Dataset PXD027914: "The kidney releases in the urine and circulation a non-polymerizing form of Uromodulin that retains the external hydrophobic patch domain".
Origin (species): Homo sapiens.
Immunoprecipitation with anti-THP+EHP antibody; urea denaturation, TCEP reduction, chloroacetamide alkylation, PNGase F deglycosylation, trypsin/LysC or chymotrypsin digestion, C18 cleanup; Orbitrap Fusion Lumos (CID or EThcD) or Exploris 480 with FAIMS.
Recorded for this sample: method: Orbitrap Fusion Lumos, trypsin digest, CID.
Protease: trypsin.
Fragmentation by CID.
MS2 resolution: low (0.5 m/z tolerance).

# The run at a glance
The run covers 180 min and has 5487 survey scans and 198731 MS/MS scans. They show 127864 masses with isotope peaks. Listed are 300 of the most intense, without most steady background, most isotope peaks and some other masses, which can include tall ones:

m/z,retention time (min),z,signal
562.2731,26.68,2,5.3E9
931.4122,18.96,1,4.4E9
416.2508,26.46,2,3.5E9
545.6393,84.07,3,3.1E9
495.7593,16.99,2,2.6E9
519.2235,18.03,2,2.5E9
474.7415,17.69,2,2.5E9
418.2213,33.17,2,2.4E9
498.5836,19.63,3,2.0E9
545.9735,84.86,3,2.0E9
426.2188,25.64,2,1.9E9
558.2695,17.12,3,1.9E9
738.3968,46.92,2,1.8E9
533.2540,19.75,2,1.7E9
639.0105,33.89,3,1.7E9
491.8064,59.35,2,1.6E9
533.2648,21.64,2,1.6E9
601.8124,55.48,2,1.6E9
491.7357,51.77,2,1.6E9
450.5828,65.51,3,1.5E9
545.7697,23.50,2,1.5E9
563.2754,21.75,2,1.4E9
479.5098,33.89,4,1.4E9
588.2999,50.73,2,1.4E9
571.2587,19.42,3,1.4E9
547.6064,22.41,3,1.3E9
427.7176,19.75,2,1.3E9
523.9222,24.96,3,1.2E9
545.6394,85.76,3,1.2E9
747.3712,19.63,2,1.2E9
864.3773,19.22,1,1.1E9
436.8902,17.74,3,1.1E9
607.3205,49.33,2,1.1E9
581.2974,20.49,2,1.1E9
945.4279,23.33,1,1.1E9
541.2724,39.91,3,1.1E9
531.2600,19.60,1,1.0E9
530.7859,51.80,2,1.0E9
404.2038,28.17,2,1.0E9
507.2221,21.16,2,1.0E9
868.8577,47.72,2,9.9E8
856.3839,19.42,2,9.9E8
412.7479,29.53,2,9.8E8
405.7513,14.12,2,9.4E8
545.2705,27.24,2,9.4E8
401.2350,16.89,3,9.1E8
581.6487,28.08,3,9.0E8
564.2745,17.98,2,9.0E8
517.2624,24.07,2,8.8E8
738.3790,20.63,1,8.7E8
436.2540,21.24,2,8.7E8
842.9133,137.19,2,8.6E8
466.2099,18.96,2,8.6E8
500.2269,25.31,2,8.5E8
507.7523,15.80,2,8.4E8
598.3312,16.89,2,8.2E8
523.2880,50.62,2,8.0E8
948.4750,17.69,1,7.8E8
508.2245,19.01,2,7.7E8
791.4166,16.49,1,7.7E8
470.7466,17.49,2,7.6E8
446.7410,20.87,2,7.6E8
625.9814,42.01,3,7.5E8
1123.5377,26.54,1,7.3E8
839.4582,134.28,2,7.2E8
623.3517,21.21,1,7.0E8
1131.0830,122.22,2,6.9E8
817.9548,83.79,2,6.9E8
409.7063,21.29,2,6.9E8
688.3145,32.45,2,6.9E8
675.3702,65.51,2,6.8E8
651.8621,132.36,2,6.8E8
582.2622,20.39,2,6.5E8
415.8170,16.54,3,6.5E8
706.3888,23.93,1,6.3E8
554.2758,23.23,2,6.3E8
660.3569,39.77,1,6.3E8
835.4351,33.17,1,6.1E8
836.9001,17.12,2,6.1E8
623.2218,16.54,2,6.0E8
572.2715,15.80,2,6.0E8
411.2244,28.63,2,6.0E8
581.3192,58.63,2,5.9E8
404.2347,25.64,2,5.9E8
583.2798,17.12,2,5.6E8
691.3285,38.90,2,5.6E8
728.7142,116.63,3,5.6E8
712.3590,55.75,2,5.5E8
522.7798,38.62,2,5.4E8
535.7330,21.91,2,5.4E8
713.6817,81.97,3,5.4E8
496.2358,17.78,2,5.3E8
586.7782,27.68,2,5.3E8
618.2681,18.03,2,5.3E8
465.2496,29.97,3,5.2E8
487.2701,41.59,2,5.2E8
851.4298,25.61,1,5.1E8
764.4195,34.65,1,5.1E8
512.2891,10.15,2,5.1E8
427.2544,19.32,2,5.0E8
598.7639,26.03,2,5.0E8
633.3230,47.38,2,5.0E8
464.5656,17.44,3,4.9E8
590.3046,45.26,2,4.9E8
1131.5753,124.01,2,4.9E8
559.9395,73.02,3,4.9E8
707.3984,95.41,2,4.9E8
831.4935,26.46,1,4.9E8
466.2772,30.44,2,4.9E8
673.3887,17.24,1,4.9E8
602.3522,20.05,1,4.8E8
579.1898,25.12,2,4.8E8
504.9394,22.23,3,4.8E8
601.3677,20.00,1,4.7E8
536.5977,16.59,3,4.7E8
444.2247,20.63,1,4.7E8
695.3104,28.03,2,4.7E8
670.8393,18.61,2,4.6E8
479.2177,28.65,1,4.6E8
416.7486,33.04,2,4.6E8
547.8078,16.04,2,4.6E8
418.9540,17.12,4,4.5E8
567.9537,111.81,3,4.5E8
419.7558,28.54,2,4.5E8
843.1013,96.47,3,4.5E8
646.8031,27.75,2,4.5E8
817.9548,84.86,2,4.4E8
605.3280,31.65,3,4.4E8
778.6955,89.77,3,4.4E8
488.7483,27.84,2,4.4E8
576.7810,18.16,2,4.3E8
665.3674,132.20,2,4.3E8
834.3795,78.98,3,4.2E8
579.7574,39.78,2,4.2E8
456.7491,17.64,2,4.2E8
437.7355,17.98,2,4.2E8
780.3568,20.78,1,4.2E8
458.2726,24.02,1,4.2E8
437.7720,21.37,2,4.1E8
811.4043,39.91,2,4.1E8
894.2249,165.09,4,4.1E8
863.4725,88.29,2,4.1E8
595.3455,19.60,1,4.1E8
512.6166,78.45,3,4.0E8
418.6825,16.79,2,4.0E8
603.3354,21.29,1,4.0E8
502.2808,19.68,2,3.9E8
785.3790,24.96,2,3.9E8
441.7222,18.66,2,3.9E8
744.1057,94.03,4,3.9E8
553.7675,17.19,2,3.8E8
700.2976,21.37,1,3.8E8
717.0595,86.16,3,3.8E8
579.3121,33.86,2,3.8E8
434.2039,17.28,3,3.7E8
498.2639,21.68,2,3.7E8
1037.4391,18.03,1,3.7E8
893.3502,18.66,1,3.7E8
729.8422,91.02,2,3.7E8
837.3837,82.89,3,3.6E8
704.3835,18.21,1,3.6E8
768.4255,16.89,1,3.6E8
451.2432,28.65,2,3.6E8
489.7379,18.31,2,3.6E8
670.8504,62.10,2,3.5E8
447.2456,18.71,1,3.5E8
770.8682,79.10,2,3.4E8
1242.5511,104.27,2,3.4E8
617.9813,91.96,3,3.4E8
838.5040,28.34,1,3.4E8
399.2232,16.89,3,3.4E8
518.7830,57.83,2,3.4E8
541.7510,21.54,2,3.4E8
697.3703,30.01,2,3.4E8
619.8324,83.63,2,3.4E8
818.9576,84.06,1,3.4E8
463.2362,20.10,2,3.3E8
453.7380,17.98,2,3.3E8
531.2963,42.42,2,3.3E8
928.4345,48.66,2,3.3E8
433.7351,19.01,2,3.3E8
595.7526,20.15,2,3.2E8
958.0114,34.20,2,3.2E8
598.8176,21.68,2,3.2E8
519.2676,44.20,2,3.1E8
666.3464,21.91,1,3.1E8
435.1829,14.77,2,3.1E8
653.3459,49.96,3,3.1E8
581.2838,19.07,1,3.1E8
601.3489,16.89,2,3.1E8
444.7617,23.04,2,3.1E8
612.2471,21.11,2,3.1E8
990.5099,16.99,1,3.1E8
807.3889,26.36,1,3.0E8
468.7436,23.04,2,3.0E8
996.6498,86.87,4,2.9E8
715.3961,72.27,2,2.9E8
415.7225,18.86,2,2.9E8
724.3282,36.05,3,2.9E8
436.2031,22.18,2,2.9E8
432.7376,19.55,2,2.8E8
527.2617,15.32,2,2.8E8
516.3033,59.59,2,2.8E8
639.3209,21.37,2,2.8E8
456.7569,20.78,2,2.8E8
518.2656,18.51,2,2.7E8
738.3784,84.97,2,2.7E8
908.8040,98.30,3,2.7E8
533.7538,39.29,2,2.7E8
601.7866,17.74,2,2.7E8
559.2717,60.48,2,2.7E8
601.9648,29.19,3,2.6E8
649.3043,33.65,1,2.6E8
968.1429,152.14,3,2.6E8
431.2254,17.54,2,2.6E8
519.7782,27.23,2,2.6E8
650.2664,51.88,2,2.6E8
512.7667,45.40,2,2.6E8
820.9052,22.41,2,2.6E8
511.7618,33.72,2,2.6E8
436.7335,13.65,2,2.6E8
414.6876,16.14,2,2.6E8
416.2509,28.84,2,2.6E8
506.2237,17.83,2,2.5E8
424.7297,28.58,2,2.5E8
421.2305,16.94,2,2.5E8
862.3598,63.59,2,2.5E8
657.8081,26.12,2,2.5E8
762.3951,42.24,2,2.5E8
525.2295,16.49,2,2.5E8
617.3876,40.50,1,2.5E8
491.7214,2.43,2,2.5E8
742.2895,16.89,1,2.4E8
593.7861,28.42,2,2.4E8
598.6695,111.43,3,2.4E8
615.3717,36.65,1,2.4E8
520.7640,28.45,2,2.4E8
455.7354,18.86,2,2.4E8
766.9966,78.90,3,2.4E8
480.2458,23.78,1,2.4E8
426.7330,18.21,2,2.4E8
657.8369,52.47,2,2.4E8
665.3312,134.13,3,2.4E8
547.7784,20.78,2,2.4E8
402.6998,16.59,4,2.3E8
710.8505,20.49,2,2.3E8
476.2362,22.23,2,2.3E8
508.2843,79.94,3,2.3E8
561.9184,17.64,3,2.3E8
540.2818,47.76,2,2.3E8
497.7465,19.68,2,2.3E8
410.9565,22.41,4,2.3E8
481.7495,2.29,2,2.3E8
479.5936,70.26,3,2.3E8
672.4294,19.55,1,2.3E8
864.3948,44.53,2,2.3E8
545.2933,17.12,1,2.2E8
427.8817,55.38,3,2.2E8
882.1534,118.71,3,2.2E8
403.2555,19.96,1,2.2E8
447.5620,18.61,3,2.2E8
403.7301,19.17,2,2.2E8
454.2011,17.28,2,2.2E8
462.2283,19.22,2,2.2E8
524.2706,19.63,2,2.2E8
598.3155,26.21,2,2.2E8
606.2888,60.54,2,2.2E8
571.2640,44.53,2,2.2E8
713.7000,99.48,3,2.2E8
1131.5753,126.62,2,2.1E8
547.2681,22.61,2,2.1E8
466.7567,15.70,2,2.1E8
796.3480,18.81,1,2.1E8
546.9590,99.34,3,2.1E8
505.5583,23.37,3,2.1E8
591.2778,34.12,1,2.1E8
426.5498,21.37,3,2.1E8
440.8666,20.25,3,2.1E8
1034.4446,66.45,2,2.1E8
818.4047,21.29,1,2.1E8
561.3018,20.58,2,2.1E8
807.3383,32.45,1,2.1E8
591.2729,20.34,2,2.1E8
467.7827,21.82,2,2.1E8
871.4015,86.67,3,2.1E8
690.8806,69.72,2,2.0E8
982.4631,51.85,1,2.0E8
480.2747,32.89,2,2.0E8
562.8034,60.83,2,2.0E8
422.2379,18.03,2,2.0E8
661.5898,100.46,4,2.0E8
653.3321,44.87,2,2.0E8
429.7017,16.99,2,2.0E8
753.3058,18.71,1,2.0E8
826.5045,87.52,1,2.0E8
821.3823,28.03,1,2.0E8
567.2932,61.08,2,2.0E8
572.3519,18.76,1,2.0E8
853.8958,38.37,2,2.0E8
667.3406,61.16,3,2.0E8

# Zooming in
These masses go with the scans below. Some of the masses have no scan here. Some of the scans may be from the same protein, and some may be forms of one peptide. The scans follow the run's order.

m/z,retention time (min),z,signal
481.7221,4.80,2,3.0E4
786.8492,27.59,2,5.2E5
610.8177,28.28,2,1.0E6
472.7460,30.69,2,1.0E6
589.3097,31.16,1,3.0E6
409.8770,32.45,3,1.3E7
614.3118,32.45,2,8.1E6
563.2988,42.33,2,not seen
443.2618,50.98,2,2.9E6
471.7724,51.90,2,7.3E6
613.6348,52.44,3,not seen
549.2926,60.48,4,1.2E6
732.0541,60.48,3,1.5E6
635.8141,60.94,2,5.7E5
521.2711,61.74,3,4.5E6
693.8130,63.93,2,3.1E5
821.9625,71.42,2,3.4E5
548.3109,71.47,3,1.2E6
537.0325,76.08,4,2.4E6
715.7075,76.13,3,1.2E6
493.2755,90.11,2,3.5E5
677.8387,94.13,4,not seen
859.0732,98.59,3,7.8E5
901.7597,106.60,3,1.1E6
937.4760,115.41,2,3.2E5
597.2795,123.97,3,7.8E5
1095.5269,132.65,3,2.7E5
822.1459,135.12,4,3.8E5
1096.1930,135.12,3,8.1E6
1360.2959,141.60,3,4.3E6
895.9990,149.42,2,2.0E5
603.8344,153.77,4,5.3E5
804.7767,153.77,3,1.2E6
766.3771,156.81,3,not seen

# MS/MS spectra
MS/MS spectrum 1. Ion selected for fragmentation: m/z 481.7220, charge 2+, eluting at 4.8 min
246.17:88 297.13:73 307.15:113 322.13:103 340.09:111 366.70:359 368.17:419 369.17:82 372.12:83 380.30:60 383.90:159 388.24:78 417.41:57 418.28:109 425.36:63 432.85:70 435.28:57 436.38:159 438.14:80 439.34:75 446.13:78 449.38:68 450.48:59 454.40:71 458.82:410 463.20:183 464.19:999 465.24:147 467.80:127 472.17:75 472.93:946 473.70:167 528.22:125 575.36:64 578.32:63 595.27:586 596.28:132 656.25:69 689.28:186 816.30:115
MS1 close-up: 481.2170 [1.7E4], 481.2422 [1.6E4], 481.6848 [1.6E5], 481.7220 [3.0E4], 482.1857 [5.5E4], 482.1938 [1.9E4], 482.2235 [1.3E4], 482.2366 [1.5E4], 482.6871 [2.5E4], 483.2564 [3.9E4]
Fragment ions: 246.17 (a2) | 372.12 (y3-H2O) | 388.24 (b3) | 472.93 (parent-H2O++) | 575.36 (y5) | 689.28 (y6) | 816.30 (b7)
Best match: C[+57.0215]LNANENK (prob. 95%)

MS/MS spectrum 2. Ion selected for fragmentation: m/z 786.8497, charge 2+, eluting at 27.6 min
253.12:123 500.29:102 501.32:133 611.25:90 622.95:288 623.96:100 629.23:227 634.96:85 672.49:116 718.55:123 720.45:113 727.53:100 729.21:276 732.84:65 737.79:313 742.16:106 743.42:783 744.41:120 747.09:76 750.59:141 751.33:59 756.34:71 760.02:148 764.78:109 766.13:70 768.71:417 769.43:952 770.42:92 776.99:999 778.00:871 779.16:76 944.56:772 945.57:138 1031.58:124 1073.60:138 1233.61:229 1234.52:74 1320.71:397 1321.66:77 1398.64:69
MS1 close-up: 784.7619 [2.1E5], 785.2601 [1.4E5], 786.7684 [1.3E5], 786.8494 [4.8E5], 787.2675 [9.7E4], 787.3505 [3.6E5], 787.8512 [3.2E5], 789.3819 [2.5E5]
Fragment ions: 253.12 (b2) | 500.29 (b4) | 611.25 (b5-H2O) | 629.23 (b5) | 720.45 (y12-H2O++) | 944.56 (y8) | 945.57 (y8 isotope) | 1073.60 (y9) | 1233.61 (y10) | 1234.52 (y10 isotope) | 1320.71 (y11) | 1321.66 (y11 isotope) | 1398.64 (b12)
Best match: N[+0.9840]HSC[+57.0215]EPC[+57.0215]QTLAVR (prob. 98%)

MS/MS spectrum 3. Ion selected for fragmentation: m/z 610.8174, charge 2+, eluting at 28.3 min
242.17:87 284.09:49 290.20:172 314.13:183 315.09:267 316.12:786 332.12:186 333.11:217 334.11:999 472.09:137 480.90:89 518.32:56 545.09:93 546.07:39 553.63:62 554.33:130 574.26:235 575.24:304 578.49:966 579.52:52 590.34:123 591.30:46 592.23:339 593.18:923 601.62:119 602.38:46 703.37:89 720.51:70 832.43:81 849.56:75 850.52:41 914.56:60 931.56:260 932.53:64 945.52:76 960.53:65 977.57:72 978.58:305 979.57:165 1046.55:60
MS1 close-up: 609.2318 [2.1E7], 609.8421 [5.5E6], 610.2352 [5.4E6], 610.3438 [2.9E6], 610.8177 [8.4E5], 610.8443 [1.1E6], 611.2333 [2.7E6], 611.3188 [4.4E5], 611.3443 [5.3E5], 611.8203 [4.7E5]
Fragment ions: 290.20 (y2) | 480.90 (y8++) | 518.32 (b4) | 554.33 (y9++) | 590.34 (y5) | 591.30 (y5 isotope) | 601.62 (parent-H2O++) | 703.37 (y6) | 832.43 (y7) | 914.56 (b8-NH3) | 931.56 (b8) | 932.53 (b8 isotope) | 960.53 (y8) | 1046.55 (b9)
Best match: LFQEIGKDDR (prob. 90%)

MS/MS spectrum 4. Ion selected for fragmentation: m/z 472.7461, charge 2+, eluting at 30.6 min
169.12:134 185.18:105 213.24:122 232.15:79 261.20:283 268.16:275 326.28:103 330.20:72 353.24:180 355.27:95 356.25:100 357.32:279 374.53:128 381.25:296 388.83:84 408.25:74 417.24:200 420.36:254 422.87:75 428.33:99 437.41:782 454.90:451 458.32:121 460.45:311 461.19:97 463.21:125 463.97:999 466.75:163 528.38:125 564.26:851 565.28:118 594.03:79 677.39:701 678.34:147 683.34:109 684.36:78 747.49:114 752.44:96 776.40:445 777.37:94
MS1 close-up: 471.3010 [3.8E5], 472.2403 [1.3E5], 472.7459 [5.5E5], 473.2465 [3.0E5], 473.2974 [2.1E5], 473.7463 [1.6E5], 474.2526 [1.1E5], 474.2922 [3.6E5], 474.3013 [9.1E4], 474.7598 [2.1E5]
Fragment ions: 169.12 (b2) | 268.16 (b3) | 330.20 (y3) | 353.24 (a4) | 381.25 (b4) | 388.83 (y7++) | 417.24 (y4) | 420.36 (b8++) | 437.41 (y8++) | 463.97 (parent-H2O++) | 528.38 (b5) | 564.26 (y5) | 565.28 (y5 isotope) | 677.39 (y6) | 678.34 (y6 isotope) | 752.44 (b7) | 776.40 (y7) | 777.37 (y7 isotope)
Best match: APVIFSHSS (prob. 99%)

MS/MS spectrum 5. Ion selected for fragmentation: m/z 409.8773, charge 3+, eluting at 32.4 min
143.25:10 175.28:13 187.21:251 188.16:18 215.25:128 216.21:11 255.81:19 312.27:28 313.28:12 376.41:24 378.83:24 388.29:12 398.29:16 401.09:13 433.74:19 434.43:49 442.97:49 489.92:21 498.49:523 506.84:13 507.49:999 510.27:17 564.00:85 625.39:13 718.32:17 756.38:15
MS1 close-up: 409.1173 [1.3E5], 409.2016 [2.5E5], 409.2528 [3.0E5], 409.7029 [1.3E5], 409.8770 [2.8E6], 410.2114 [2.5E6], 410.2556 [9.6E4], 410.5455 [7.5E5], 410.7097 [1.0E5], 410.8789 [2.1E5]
Fragment ions: 187.21 (a2) | 215.25 (b2) | 312.27 (y2) | 376.41 (y9+++) | 378.83 (y6++) | 442.97 (y7++) | 498.49 (y8-H2O++) | 507.49 (y8++) | 564.00 (y9++) | 625.39 (y5)
Best match: TLEQMDVVHR (prob. 99%)

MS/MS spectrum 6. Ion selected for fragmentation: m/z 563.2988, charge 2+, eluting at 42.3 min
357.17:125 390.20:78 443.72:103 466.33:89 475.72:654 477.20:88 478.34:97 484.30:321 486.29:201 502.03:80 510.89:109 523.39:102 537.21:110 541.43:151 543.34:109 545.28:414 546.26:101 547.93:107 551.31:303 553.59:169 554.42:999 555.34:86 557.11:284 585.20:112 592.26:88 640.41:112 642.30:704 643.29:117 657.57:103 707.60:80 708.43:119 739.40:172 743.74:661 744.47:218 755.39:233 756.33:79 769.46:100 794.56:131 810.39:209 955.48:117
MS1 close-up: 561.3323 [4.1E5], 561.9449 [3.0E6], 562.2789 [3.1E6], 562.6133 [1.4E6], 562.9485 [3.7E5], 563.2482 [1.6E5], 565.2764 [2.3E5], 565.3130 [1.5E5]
Fragment ions: 357.17 (y4) | 466.33 (b5-H2O) | 478.34 (y10++) | 484.30 (b5) | 486.29 (y5) | 523.39 (b6-H2O) | 541.43 (b6) | 554.42 (parent-H2O++) | 585.20 (y6) | 640.41 (b7) | 642.30 (y7) | 643.29 (y7 isotope) | 755.39 (y8) | 756.33 (y8 isotope) | 769.46 (b8) | 955.48 (y10)
Best match: VASLIGVEGGHS (prob. 99%)

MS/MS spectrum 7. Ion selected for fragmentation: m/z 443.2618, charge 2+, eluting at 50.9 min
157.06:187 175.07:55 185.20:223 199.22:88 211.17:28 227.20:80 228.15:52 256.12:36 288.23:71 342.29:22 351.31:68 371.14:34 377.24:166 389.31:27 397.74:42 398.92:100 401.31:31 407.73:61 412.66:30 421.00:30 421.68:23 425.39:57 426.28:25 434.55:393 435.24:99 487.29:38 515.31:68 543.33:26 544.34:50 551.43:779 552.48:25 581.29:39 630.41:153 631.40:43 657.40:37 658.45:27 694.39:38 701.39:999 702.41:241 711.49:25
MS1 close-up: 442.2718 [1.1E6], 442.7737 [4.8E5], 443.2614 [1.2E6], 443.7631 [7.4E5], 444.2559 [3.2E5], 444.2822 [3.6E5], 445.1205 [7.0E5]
Fragment ions: 157.06 (a2 or y1-H2O) | 175.07 (y1) | 185.20 (b2) | 256.12 (b3) | 288.23 (y2) | 351.31 (y6++) | 371.14 (b4) | 398.92 (y7-H2O++) | 401.31 (y3) | 407.73 (y7++) | 434.55 (parent-H2O++) | 435.24 (parent-NH3++) | 515.31 (y4) | 581.29 (b6-NH3) | 630.41 (y5) | 631.40 (y5 isotope) | 694.39 (b7-NH3) | 701.39 (y6) | 702.41 (y6 isotope) | 711.49 (b7)
Best match: ALADNLLR (prob. 99%)

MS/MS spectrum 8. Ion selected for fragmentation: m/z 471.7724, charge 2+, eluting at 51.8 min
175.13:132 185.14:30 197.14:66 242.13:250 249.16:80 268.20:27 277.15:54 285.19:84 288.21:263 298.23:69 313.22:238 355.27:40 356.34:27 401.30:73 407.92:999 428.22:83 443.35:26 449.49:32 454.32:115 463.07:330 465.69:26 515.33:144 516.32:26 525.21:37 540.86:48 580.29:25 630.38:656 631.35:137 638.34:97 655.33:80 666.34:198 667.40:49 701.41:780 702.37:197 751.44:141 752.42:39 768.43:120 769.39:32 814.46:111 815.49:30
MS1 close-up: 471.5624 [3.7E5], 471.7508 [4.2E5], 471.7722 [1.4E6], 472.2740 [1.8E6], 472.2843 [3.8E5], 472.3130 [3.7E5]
Compared with scan 7, this peptide measures about 57.02 Da heavier. The peaks in common include that scan's y1, y2, y3, y4, y5, y6 and y7++. Shifted by that mass: scan 7's b2 to 242.13 (b3 here), b3 to 313.22 (b4 here), b4 to 428.22 (b5 here), b7 to 768.43 (b8 here).
Fragment ions: 175.13 (y1) | 242.13 (b3) | 285.19 (a4) | 288.21 (y2) | 313.22 (b4) | 401.30 (y3) | 407.92 (y7++) | 428.22 (b5) | 443.35 (y8++) | 463.07 (parent-H2O++) | 515.33 (y4) | 516.32 (y4 isotope) | 525.21 (b6-NH3) | 630.38 (y5) | 631.35 (y5 isotope) | 638.34 (b7-NH3) | 655.33 (b7) | 701.41 (y6) | 702.37 (y6 isotope) | 751.44 (b8-NH3) | 752.42 (b8-NH3 isotope) | 768.43 (b8) | 769.39 (b8 isotope) | 814.46 (y7) | 815.49 (y7 isotope)
Best match: GALADNLLR (prob. 99%)

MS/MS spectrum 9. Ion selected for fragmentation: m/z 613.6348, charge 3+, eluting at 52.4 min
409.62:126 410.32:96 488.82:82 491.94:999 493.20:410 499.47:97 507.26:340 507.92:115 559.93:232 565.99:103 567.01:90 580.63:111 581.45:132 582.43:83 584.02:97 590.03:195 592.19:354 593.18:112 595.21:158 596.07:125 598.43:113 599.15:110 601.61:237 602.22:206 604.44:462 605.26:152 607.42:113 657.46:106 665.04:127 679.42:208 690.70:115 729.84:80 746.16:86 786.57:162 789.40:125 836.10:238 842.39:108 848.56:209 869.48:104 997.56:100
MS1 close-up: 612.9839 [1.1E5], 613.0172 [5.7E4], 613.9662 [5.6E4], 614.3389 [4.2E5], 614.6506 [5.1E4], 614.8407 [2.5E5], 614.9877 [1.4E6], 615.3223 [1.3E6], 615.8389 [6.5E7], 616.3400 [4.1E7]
Fragment ions: 491.94 (y9-H2O++) | 493.20 (y4) | 499.47 (b10++) | 592.19 (y5) | 593.18 (y5 isotope) | 665.04 (b13-H2O++) | 679.42 (y6) | 729.84 (y13++) | 786.57 (y14++) | 789.40 (b15++) | 836.10 (y15++) | 842.39 (y7) | 997.56 (b10)
Best match: APVIFSHSSAYSVC[+57.0215]ASR (prob. 99%)

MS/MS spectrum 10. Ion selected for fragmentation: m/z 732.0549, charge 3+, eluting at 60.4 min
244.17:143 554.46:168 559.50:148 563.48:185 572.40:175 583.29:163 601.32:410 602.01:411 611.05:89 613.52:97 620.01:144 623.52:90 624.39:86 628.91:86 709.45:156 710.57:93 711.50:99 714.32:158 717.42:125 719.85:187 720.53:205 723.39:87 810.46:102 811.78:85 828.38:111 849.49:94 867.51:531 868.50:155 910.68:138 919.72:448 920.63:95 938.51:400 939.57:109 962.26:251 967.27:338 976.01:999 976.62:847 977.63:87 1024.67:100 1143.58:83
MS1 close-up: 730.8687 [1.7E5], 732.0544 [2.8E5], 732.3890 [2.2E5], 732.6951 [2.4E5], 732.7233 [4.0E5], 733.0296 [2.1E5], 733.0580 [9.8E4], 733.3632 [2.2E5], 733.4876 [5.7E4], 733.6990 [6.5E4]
Fragment ions: 244.17 (y2) | 563.48 (b10-H2O++) | 572.40 (y5) | 613.52 (y17+++ or b17+++) | 620.01 (b11-H2O++) | 628.91 (b11++) | 709.45 (y6) | 710.57 (y6 isotope) | 810.46 (y7) | 811.78 (b15++) | 828.38 (b7) | 849.49 (y8-H2O) | 867.51 (y8) | 868.50 (y8 isotope) | 910.68 (b17-H2O++ or y17-H2O++) | 919.72 (y17++ or b17++) | 938.51 (y9) | 939.57 (y9 isotope) | 967.27 (b18-H2O++) | 976.01 (b18++) | 1024.67 (b19++) | 1143.58 (b10)
Best match: LQDERAN[+0.9840]LTTLAGTHTNIPK (prob. 55%); or LQ[+0.9840]DERANLTTLAGTHTNIPK (prob. 30%)
The fragments leave the site open.

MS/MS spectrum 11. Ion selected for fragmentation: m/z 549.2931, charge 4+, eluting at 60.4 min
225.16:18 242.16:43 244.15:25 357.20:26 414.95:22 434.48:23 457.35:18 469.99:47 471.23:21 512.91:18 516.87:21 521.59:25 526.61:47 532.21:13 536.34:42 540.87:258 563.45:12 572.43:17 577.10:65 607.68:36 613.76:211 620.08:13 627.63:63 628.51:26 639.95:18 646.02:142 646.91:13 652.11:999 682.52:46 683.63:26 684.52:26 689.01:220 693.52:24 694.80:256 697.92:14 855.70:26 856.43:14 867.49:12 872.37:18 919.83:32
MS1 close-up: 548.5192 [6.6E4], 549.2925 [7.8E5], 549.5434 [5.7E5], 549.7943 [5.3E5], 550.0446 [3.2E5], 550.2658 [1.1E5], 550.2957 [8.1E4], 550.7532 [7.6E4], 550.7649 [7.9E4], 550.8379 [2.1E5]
Fragment ions: 242.16 (b2) | 244.15 (y2) | 414.95 (b7++) | 434.48 (y8++) | 469.99 (y9++) | 526.61 (y10++) | 577.10 (y11++) | 613.76 (y17+++ or b17+++) | 627.63 (y12++) | 646.02 (y18-H2O+++ or y18-NH3+++) | 652.11 (y18+++) | 694.80 (y19+++)
Best match: LQDERAN[+0.9840]LTTLAGTHTNIPK (prob. 75%)

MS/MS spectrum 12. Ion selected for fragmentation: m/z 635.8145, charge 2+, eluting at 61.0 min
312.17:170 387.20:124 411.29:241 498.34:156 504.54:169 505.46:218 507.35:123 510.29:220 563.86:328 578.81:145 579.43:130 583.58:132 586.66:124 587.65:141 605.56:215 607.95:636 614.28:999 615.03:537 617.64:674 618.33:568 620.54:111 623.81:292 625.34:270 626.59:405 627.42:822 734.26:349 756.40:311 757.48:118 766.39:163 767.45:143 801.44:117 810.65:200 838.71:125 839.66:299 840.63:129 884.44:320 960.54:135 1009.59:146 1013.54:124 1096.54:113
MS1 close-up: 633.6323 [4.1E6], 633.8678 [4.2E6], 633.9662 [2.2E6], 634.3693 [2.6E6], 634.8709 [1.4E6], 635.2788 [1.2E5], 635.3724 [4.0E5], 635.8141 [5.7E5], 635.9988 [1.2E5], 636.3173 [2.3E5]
Against scan 5, this peptide measures about 43.00 Da heavier. Recurring here: scan 5's y2, y5, y8++ and y9++.
Fragment ions: 312.17 (y2) | 387.20 (b3) | 411.29 (y3) | 498.34 (b4-NH3 or y8-H2O++) | 507.35 (y8++) | 510.29 (y4) | 563.86 (y9++) | 625.34 (y5) | 626.59 (parent-H2O++) | 756.40 (y6) | 757.48 (y6 isotope) | 884.44 (y7) | 1013.54 (y8) | 1096.54 (b9)
Best match: [+43.0058]-TLEQMDVVHR (prob. 80%)

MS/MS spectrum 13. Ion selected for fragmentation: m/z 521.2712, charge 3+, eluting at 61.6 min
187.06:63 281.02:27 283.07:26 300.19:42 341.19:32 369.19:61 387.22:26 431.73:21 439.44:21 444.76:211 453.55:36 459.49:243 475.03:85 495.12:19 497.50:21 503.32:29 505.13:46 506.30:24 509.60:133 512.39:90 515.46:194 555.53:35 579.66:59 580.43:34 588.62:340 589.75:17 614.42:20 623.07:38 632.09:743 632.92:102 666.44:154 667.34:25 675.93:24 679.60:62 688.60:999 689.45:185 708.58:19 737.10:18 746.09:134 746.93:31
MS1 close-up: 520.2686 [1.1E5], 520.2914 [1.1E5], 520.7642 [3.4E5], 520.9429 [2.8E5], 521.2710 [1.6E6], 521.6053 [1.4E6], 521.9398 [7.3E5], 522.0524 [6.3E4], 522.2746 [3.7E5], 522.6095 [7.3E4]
Fragment ions: 187.06 (b2) | 300.19 (b3) | 369.19 (b4-H2O) | 387.22 (b4) | 439.44 (y7++) | 459.49 (y12+++) | 475.03 (y8++) | 512.39 (y4) | 588.62 (y10++) | 614.42 (b6) | 632.09 (y11++) | 688.60 (y12++) | 746.09 (y13++)
Best match: AN[+0.9840]LSQVADHLDHIK (prob. 98%)

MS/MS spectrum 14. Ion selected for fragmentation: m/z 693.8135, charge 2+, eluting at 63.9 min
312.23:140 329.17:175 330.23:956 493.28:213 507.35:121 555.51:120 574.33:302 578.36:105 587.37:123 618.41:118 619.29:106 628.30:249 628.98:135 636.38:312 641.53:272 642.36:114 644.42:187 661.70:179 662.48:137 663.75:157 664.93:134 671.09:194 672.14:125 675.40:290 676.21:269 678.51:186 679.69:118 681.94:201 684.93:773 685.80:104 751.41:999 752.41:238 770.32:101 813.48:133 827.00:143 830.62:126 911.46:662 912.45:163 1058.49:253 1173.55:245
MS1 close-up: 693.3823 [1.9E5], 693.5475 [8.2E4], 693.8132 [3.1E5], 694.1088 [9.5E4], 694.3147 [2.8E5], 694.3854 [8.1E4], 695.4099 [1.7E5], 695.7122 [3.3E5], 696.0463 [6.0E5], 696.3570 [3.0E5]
Fragment ions: 312.23 (b3-NH3) | 329.17 (b3) | 507.35 (y5) | 587.37 (y10++) | 636.38 (b5) | 644.42 (y11++) | 684.93 (parent-H2O++) | 751.41 (y7) | 752.41 (y7 isotope) | 911.46 (y8) | 912.45 (y8 isotope) | 1058.49 (y9) | 1173.55 (y10)
Best match: VNDFC[+57.0215]PM[+15.9949]GFGVK (prob. 95%)

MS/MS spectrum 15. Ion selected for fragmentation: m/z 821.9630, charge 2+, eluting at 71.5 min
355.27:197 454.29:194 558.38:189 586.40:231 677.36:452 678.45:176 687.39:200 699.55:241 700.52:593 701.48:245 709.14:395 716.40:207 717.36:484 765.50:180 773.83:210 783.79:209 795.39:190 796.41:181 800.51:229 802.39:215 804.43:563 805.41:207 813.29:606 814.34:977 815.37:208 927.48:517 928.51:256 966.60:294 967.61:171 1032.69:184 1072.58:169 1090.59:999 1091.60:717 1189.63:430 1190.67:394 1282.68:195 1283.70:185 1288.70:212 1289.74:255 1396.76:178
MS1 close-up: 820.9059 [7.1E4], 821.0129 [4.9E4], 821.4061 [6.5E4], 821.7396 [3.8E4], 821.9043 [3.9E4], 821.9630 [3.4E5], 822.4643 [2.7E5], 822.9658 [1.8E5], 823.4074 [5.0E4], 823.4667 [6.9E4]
Fragment ions: 355.27 (b3) | 454.29 (b4) | 586.40 (y10-H2O++) | 677.36 (y6) | 678.45 (y6 isotope) | 699.55 (b6-NH3) | 709.14 (y12++) | 716.40 (b6) | 765.50 (y13++) | 813.29 (parent-H2O++) | 814.34 (y7) | 815.37 (y7 isotope) | 927.48 (y8) | 928.51 (y8 isotope) | 966.60 (b8) | 967.61 (b8 isotope) | 1072.58 (y9-H2O) | 1090.59 (y9) | 1091.60 (y9 isotope) | 1189.63 (y10) | 1190.67 (y10 isotope) | 1282.68 (b11) | 1283.70 (b11 isotope) | 1288.70 (y11)
Best match: LLQVVYLHSNN[+0.9840]ITK (prob. 85%); or LLQVVYLHSN[+0.9840]NITK (prob. 15%)
The fragments leave the site open.

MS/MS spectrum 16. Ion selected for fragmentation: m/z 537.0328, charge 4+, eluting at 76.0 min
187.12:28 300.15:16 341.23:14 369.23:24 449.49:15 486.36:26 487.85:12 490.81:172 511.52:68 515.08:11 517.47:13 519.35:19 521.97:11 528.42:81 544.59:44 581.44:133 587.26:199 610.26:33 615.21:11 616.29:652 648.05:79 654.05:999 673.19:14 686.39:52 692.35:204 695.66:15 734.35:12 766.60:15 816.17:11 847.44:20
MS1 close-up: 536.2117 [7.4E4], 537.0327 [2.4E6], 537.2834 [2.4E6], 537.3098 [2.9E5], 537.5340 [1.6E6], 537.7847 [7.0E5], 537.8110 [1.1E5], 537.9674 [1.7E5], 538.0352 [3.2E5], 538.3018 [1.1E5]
Fragment ions: 187.12 (b2) | 369.23 (b4-H2O) | 490.81 (y9++) | 511.52 (y14+++) | 544.59 (y15+++) | 581.44 (y16-NH3+++ or y16-H2O+++) | 587.26 (y16+++) | 616.29 (y17+++) | 654.05 (y18+++) | 692.35 (y19+++)
Best match: AN[+0.9840]LSQVADHLDHIKEVAGAR (prob. 95%)

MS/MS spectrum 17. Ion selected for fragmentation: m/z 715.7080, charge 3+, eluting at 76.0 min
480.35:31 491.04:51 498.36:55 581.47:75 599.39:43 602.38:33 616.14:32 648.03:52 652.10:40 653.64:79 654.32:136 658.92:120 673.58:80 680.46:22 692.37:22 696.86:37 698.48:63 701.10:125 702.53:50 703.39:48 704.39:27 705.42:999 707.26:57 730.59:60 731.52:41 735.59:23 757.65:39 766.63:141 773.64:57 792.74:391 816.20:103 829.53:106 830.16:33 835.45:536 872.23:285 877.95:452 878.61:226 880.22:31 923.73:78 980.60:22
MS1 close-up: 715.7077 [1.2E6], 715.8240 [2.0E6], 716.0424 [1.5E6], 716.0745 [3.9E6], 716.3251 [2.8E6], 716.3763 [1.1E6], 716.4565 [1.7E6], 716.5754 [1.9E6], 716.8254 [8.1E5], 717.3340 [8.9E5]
Fragment ions: 602.38 (y6) | 673.58 (y12++) | 766.63 (y14++) | 816.20 (y15++) | 923.73 (y17++) | 980.60 (y9)
Best match: AN[+0.9840]LSQVADHLDHIKEVAGAR (prob. 55%); or ANLSQ[+0.9840]VADHLDHIKEVAGAR (prob. 20%)
The fragments leave the site open.

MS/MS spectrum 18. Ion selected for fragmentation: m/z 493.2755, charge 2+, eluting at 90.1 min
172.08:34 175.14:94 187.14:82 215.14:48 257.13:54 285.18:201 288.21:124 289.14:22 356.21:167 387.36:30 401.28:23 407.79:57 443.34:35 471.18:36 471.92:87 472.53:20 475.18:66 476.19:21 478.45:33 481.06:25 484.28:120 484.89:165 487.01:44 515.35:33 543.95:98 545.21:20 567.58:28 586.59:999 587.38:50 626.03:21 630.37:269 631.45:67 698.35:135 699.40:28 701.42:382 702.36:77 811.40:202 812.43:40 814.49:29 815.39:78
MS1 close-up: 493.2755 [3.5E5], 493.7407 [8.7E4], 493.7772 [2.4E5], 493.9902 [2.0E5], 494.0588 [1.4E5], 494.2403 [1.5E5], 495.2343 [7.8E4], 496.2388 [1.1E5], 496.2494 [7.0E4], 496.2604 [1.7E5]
Compared with scan 8, this peptide measures about 43.01 Da heavier. Shared peaks include scan 8's y1, y2, y3, y4, y5, y6, y7 and y7++. Moved by the same mass: that scan's b3 to 285.18, b4 to 356.21, b5 to 471.18, b7 to 698.35, b8 to 811.40.
Fragment ions: 172.08 (b2) | 175.14 (y1) | 257.13 (a3) | 285.18 (b3) | 288.21 (y2) | 356.21 (b4) | 401.28 (y3) | 407.79 (y7++) | 471.18 (b5) | 484.28 (parent-H2O++) | 515.35 (y4) | 630.37 (y5) | 631.45 (y5 isotope) | 698.35 (b7) | 699.40 (b7 isotope) | 701.42 (y6) | 702.36 (y6 isotope) | 811.40 (b8) | 812.43 (b8 isotope) | 814.49 (y7)
Best match: [+43.0058]-GALADNLLR (prob. 90%)

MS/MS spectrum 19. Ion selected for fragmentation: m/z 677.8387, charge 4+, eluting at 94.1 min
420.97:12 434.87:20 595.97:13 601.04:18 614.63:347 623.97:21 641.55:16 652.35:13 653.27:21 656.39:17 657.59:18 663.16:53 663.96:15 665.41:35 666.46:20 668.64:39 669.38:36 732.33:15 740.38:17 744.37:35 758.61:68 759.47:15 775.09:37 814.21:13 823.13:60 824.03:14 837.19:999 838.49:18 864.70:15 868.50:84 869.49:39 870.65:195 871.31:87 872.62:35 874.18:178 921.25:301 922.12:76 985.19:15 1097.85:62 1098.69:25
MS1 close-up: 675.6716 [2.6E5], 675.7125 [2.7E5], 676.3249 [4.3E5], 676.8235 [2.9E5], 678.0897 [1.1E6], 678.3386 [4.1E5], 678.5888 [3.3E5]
Fragment ions: 614.63 (y15+++) | 665.41 (y11++) | 758.61 (y12++) | 823.13 (y13++) | 837.19 (y21+++) | 868.50 (b8) | 869.49 (b8 isotope) | 870.65 (y22+++) | 872.62 (y14++) | 921.25 (y15++) | 1097.85 (y19++)
Best match: VTWKPQGAPVEWEEETVTN[+0.9840]HTLR (prob. 90%)

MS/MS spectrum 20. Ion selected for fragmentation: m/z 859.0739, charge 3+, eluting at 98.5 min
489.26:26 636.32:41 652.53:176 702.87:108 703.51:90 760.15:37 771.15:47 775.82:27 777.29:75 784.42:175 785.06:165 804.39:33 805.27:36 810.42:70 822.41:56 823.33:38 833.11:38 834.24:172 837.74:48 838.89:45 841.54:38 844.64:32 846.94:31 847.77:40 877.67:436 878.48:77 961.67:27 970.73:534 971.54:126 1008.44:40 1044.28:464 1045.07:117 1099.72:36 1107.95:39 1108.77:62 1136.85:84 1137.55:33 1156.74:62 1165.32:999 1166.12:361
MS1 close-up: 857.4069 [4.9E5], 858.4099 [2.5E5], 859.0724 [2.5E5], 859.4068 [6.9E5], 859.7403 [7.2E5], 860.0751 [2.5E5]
Fragment ions: 489.26 (b5) | 636.32 (b6) | 652.53 (y11++) | 702.87 (y12++) | 784.42 (y13++) | 822.41 (b7) | 823.33 (b7 isotope) | 834.24 (y14++) | 877.67 (y15++) | 970.73 (y16++) | 1008.44 (b9) | 1044.28 (y17++) | 1136.85 (y19++) | 1165.32 (y20++)
Best match: FVGGQFWSVYTPC[+57.0215]DTQNKDAVR (prob. 90%)

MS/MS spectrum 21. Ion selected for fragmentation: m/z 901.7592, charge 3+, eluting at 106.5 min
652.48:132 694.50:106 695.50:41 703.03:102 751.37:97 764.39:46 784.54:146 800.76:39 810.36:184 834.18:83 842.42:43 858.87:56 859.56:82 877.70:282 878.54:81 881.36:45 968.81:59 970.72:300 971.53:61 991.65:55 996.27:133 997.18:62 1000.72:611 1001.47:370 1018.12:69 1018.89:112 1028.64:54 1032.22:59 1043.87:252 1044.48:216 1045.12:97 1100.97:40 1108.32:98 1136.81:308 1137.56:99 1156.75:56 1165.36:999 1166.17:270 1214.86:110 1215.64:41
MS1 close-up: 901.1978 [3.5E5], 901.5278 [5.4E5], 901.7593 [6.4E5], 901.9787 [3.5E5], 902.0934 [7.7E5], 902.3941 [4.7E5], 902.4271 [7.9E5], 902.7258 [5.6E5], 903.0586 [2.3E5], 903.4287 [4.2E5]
Relative to scan 20, this peptide measures about 128.06 Da heavier. The peaks in common include that scan's y12++, y13++, y14++, y15++, y16++, y17++, y19++ and y20++. Shifted by that mass: that scan's b6 to 764.39 (b8 here).
Fragment ions: 652.48 (y11++) | 703.03 (y12++) | 764.39 (b8) | 784.54 (y13++) | 810.36 (y21+++) | 834.18 (y14++) | 877.70 (y15++) | 970.72 (y16++) | 1028.64 (y9-H2O) | 1043.87 (y17++) | 1108.32 (y18++) | 1136.81 (y19++) | 1165.36 (y20++) | 1214.86 (y21++)
Best match: AGFVGGQFWSVYTPC[+57.0215]DTQNKDAVR (prob. 90%)

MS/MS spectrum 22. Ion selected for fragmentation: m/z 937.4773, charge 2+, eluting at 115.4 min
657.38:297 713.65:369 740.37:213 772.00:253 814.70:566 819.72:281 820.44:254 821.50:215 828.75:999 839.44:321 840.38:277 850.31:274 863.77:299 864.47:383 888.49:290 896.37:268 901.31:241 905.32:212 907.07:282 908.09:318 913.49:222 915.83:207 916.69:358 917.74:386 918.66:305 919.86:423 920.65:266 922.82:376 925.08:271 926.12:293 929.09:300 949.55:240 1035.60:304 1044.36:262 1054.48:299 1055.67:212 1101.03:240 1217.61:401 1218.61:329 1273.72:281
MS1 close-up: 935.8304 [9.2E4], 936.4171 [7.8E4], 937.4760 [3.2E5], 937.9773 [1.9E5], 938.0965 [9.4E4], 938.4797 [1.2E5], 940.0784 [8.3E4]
Fragment ions: 657.38 (y6) | 740.37 (b7) | 772.00 (b14++) | 820.44 (y7) | 839.44 (b8) | 1035.60 (y9) | 1054.48 (b10) | 1055.67 (b10 isotope) | 1217.61 (b11) | 1218.61 (b11 isotope)
Best match: VPEGLEDVSKYPDLIAE (prob. 99%)

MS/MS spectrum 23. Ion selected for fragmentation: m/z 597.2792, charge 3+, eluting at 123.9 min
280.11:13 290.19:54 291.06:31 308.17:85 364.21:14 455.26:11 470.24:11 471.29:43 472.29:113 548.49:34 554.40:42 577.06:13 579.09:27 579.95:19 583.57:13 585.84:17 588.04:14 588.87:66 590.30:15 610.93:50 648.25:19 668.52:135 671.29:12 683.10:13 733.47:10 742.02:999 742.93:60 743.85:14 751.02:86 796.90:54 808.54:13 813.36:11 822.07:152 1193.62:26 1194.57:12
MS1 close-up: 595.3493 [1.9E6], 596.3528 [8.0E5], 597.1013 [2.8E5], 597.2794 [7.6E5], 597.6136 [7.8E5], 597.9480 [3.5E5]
Fragment ions: 308.17 (b2) | 548.49 (y13+++) | 554.40 (y9++) | 610.93 (y10++) | 668.52 (y11++) | 742.02 (y12++) | 751.02 (b12++) | 822.07 (y13++)
Best match: FC[+57.0215]FDLFQEIGKDDR (prob. 99%)

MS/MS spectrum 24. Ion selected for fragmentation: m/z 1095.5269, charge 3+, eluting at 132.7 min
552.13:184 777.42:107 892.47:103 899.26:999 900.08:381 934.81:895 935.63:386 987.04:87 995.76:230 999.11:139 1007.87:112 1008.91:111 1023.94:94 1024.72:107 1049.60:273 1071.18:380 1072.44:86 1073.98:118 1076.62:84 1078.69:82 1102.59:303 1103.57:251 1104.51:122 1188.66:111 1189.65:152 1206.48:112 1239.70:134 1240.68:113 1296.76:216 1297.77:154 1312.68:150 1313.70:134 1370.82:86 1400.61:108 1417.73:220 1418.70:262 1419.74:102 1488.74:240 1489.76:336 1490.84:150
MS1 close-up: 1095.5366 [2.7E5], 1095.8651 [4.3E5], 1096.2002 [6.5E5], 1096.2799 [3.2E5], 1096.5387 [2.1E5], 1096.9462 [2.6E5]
Fragment ions: 552.13 (y10++) | 777.42 (y7) | 892.47 (y8) | 899.26 (y16++) | 934.81 (y17++) | 987.04 (b18++) | 1102.59 (y10) | 1103.57 (y10 isotope) | 1188.66 (b11) | 1206.48 (y22++) | 1296.76 (y24-H2O++) | 1312.68 (y12) | 1313.70 (y12 isotope) | 1400.61 (b13-NH3) | 1417.73 (b13) | 1488.74 (b14)
Best match: VFEAVEQASNLTQAPEEEPIPLDQLGGSC[+57.0215]R (prob. 90%)

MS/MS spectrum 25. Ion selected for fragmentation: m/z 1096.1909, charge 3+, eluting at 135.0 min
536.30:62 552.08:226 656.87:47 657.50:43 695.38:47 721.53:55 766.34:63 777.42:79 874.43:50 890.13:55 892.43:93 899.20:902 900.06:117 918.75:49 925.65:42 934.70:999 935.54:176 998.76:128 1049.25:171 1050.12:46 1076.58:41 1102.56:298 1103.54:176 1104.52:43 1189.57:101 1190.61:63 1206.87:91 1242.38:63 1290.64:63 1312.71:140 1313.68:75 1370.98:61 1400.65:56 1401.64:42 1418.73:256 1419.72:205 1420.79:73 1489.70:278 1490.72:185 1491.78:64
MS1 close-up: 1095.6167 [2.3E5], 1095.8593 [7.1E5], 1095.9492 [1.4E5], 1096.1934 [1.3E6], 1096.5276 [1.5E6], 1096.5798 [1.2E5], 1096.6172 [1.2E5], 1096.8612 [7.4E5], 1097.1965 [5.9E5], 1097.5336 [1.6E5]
Fragment ions: 536.30 (y5) | 552.08 (y10++) | 656.87 (y12++) | 721.53 (y13++) | 777.42 (y7) | 890.13 (y16-H2O++) | 892.43 (y8) | 899.20 (y16++) | 925.65 (y17-H2O++) | 934.70 (y17++) | 998.76 (y18++) | 1049.25 (y19++) | 1076.58 (b10) | 1102.56 (y10) | 1103.54 (y10 isotope) | 1189.57 (b11) | 1190.61 (b11 isotope) | 1206.87 (y22++) | 1242.38 (y23++) | 1290.64 (b12) | 1312.71 (y12) | 1313.68 (y12 isotope) | 1400.65 (b13-H2O) | 1418.73 (b13) | 1419.72 (b13 isotope) | 1489.70 (b14) | 1490.72 (b14 isotope)
Best match: VFEAVEQASN[+0.9840]LTQAPEEEPIPLDQLGGSC[+57.0215]R at M+1 (prob. 90%)

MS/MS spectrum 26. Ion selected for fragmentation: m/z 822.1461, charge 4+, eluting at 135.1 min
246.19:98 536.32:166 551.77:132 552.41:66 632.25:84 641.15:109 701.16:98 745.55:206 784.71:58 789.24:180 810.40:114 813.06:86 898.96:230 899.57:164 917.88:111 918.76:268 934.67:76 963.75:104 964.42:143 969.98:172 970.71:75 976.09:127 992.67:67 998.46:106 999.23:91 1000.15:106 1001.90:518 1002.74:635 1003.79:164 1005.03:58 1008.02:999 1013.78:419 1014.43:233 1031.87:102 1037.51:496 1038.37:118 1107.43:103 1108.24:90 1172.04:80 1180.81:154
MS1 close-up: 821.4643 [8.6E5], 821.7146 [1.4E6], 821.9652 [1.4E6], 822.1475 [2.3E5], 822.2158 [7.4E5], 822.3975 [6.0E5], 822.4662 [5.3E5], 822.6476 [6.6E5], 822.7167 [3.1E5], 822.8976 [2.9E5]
Fragment ions: 536.32 (y5) | 551.77 (y10++) | 632.25 (y6-NH3) | 745.55 (b14++) | 784.71 (b15-H2O++) | 898.96 (y16++) | 934.67 (y17++) | 998.46 (y18++)
Best match: VFEAVEQASN[+0.9840]LTQAPEEEPIPLDQLGGSC[+57.0215]R (prob. 30%); or VFEAVEQ[+0.9840]ASNLTQAPEEEPIPLDQLGGSC[+57.0215]R (prob. 15%); or VFEAVEQASNLTQ[+0.9840]APEEEPIPLDQLGGSC[+57.0215]R (prob. 5%)
The fragments leave the site open.

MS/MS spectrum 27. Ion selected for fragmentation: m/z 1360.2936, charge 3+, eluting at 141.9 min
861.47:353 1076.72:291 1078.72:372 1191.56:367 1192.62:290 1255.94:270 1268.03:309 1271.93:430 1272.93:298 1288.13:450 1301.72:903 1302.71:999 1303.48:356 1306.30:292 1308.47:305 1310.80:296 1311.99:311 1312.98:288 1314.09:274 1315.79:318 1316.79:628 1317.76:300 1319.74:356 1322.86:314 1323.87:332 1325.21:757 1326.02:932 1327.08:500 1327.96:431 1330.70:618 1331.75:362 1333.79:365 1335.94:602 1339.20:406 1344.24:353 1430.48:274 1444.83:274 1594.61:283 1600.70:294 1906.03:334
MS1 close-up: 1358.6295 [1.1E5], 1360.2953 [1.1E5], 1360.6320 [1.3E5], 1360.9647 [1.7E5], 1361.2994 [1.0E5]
Fragment ions: 861.47 (y8) | 1076.72 (y10) | 1191.56 (b10) | 1192.62 (b10 isotope) | 1268.03 (y34+++) | 1301.72 (y12) | 1302.71 (y24++) | 1315.79 (b23-H2O++) | 1600.70 (b28-NH3++ or b28-H2O++)
Best match: YLTLTHSC[+57.0215]NTPWADNWLVDTGDSEPQSQGLSPFGQR at M+1 (prob. 35%); or YLTLTHSC[+57.0215]NTPWADN[+0.9840]WLVDTGDSEPQSQGLSPFGQR (prob. 10%); or YLTLTHSC[+57.0215]N[+0.9840]TPWADNWLVDTGDSEPQSQGLSPFGQR (prob. 5%)

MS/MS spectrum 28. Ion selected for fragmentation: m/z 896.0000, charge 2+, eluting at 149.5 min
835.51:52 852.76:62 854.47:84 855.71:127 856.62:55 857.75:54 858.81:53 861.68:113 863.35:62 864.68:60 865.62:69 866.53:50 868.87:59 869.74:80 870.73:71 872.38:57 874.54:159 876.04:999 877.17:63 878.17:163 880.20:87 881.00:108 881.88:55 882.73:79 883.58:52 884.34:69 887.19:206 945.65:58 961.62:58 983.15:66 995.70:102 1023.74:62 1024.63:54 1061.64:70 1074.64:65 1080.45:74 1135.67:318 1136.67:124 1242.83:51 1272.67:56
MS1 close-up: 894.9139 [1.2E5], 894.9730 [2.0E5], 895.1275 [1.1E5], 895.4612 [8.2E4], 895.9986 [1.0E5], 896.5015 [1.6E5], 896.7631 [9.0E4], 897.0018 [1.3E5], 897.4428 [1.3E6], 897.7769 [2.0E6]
Fragment ions: 887.19 (parent-H2O++) | 1080.45 (b11)
Best match: QLIVPSEQGGALSRHAK (prob. 60%)

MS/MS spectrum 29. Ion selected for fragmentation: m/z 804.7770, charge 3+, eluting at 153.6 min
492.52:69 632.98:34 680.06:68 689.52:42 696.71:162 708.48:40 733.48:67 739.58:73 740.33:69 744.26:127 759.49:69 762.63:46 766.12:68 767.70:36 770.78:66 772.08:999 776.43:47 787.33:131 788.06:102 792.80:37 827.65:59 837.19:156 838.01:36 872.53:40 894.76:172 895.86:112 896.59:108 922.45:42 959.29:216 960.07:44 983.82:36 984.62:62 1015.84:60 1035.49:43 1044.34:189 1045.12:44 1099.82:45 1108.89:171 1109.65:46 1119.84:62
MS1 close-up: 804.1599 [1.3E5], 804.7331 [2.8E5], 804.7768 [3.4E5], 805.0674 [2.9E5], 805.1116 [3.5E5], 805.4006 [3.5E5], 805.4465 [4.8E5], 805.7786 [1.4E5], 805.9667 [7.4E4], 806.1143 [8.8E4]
Fragment ions: 680.06 (y11++) | 696.71 (y18+++) | 740.33 (b7) | 744.26 (y12++) | 772.08 (b14++ or y20+++) | 787.33 (y13++) | 837.19 (y14++) | 894.76 (y15++) | 959.29 (y16++) | 983.82 (y8) | 1015.84 (y17++) | 1044.34 (y18++) | 1108.89 (y19++) | 1119.84 (b20++)
Best match: VPEGLEDVSKYPDLIAELLRR (prob. 99%)

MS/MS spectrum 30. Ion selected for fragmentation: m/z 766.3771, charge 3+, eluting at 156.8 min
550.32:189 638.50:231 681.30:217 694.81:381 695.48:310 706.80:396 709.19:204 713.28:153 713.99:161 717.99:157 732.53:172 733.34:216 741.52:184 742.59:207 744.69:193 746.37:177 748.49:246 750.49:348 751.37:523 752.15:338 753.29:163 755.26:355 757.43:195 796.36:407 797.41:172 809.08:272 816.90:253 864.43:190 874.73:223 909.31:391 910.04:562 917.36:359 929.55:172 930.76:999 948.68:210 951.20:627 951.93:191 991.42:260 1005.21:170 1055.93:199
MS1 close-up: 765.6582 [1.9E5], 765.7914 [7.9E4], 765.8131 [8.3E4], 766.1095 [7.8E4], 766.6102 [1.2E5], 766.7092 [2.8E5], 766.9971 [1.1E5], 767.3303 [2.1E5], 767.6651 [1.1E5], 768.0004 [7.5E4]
Fragment ions: 550.32 (y4) | 638.50 (b11++ or y15+++) | 681.30 (y5) | 694.81 (b12++) | 733.34 (b7-H2O or y18+++) | 742.59 (b13-H2O++) | 751.37 (b7 or b13++) | 796.36 (y6) | 797.41 (y6 isotope) | 809.08 (b14++) | 864.43 (b8) | 874.73 (b15++) | 909.31 (y7) | 1005.21 (b17++)
Best match: VIDGHNDLPWQLLDMFNNR (prob. 90%)

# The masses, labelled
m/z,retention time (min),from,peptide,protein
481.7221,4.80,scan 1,C[+57.0215]LNANENK,SERPINB12
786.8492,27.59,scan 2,N[+0.9840]HSC[+57.0215]EPC[+57.0215]QTLAVR,F12
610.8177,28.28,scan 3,LFQEIGKDDR,SERPINB12
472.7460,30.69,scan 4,APVIFSHSS,DPEP1
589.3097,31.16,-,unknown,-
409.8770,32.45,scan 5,TLEQMDVVHR,DPEP1
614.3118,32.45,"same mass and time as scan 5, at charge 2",TLEQMDVVHR,DPEP1
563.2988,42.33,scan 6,VASLIGVEGGHS,DPEP1
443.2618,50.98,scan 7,ALADNLLR,DPEP1
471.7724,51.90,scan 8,GALADNLLR,DPEP1
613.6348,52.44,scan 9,APVIFSHSSAYSVC[+57.0215]ASR,DPEP1
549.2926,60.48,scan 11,LQDERAN[+0.9840]LTTLAGTHTNIPK (uncertain),"DPEP1, if the peptide is right"
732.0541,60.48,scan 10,LQDERAN[+0.9840]LTTLAGTHTNIPK (site uncertain),DPEP1
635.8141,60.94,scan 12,[+43.0058]-TLEQMDVVHR (uncertain),"DPEP1, if the peptide is right"
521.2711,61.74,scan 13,AN[+0.9840]LSQVADHLDHIK,DPEP1
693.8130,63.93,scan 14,VNDFC[+57.0215]PM[+15.9949]GFGVK,BGN
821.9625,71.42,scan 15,LLQVVYLHSNN[+0.9840]ITK (site uncertain),BGN
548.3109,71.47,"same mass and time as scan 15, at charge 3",LLQVVYLHSNN[+0.9840]ITK (site uncertain),BGN
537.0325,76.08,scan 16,AN[+0.9840]LSQVADHLDHIKEVAGAR,DPEP1
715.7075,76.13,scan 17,AN[+0.9840]LSQVADHLDHIKEVAGAR (uncertain),"DPEP1, if the peptide is right"
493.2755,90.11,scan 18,[+43.0058]-GALADNLLR,DPEP1
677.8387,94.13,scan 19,VTWKPQGAPVEWEEETVTN[+0.9840]HTLR,CHL1
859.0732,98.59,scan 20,FVGGQFWSVYTPC[+57.0215]DTQNKDAVR,DPEP1
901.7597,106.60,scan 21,AGFVGGQFWSVYTPC[+57.0215]DTQNKDAVR,DPEP1
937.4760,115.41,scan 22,VPEGLEDVSKYPDLIAE,DPEP1
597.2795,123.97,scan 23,FC[+57.0215]FDLFQEIGKDDR,SERPINB12
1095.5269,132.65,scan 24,VFEAVEQASNLTQAPEEEPIPLDQLGGSC[+57.0215]R,DPEP1
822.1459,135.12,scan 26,VFEAVEQASN[+0.9840]LTQAPEEEPIPLDQLGGSC[+57.0215]R (only a guess),"DPEP1, if the peptide is right"
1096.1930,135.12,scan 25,VFEAVEQASN[+0.9840]LTQAPEEEPIPLDQLGGSC[+57.0215]R at M+1,DPEP1
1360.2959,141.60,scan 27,YLTLTHSC[+57.0215]NTPWADNWLVDTGDSEPQSQGLSPFGQR at M+1 (only a guess),"DPEP1, if the peptide is right"
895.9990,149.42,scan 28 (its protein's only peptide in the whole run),QLIVPSEQGGALSRHAK (uncertain),"AP3B2, if the peptide is right (rests on one peptide)"
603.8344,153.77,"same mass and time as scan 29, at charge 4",VPEGLEDVSKYPDLIAELLRR,DPEP1
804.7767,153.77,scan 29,VPEGLEDVSKYPDLIAELLRR,DPEP1
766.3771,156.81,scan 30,VIDGHNDLPWQLLDMFNNR,DPEP1

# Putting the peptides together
- Scans 1, 3 and 23: 3 peptides of Serpin B12 (SERPINB12, Q96P63). These scans cover residues 11-24 and 212-219 of its 405 residues.
- Scans 4, 5, 6, 7, 8, 9, 10, 13, 16, 18, 20, 21, 22, 24, 25, 29 and 30: 15 peptides of Dipeptidase 1 (DPEP1, P16444). These scans cover residues 32-70, 73-96, 98-107, 134-145, 229-245, 278-297, 311-331 and 340-378 of its 411 residues. Scans 11, 12, 17, 26 and 27 may belong here too.
- Scans 14 and 15: 2 peptides of Biglycan (BGN, P21810). These scans cover residues 301-314 and 317-328 of its 368 residues.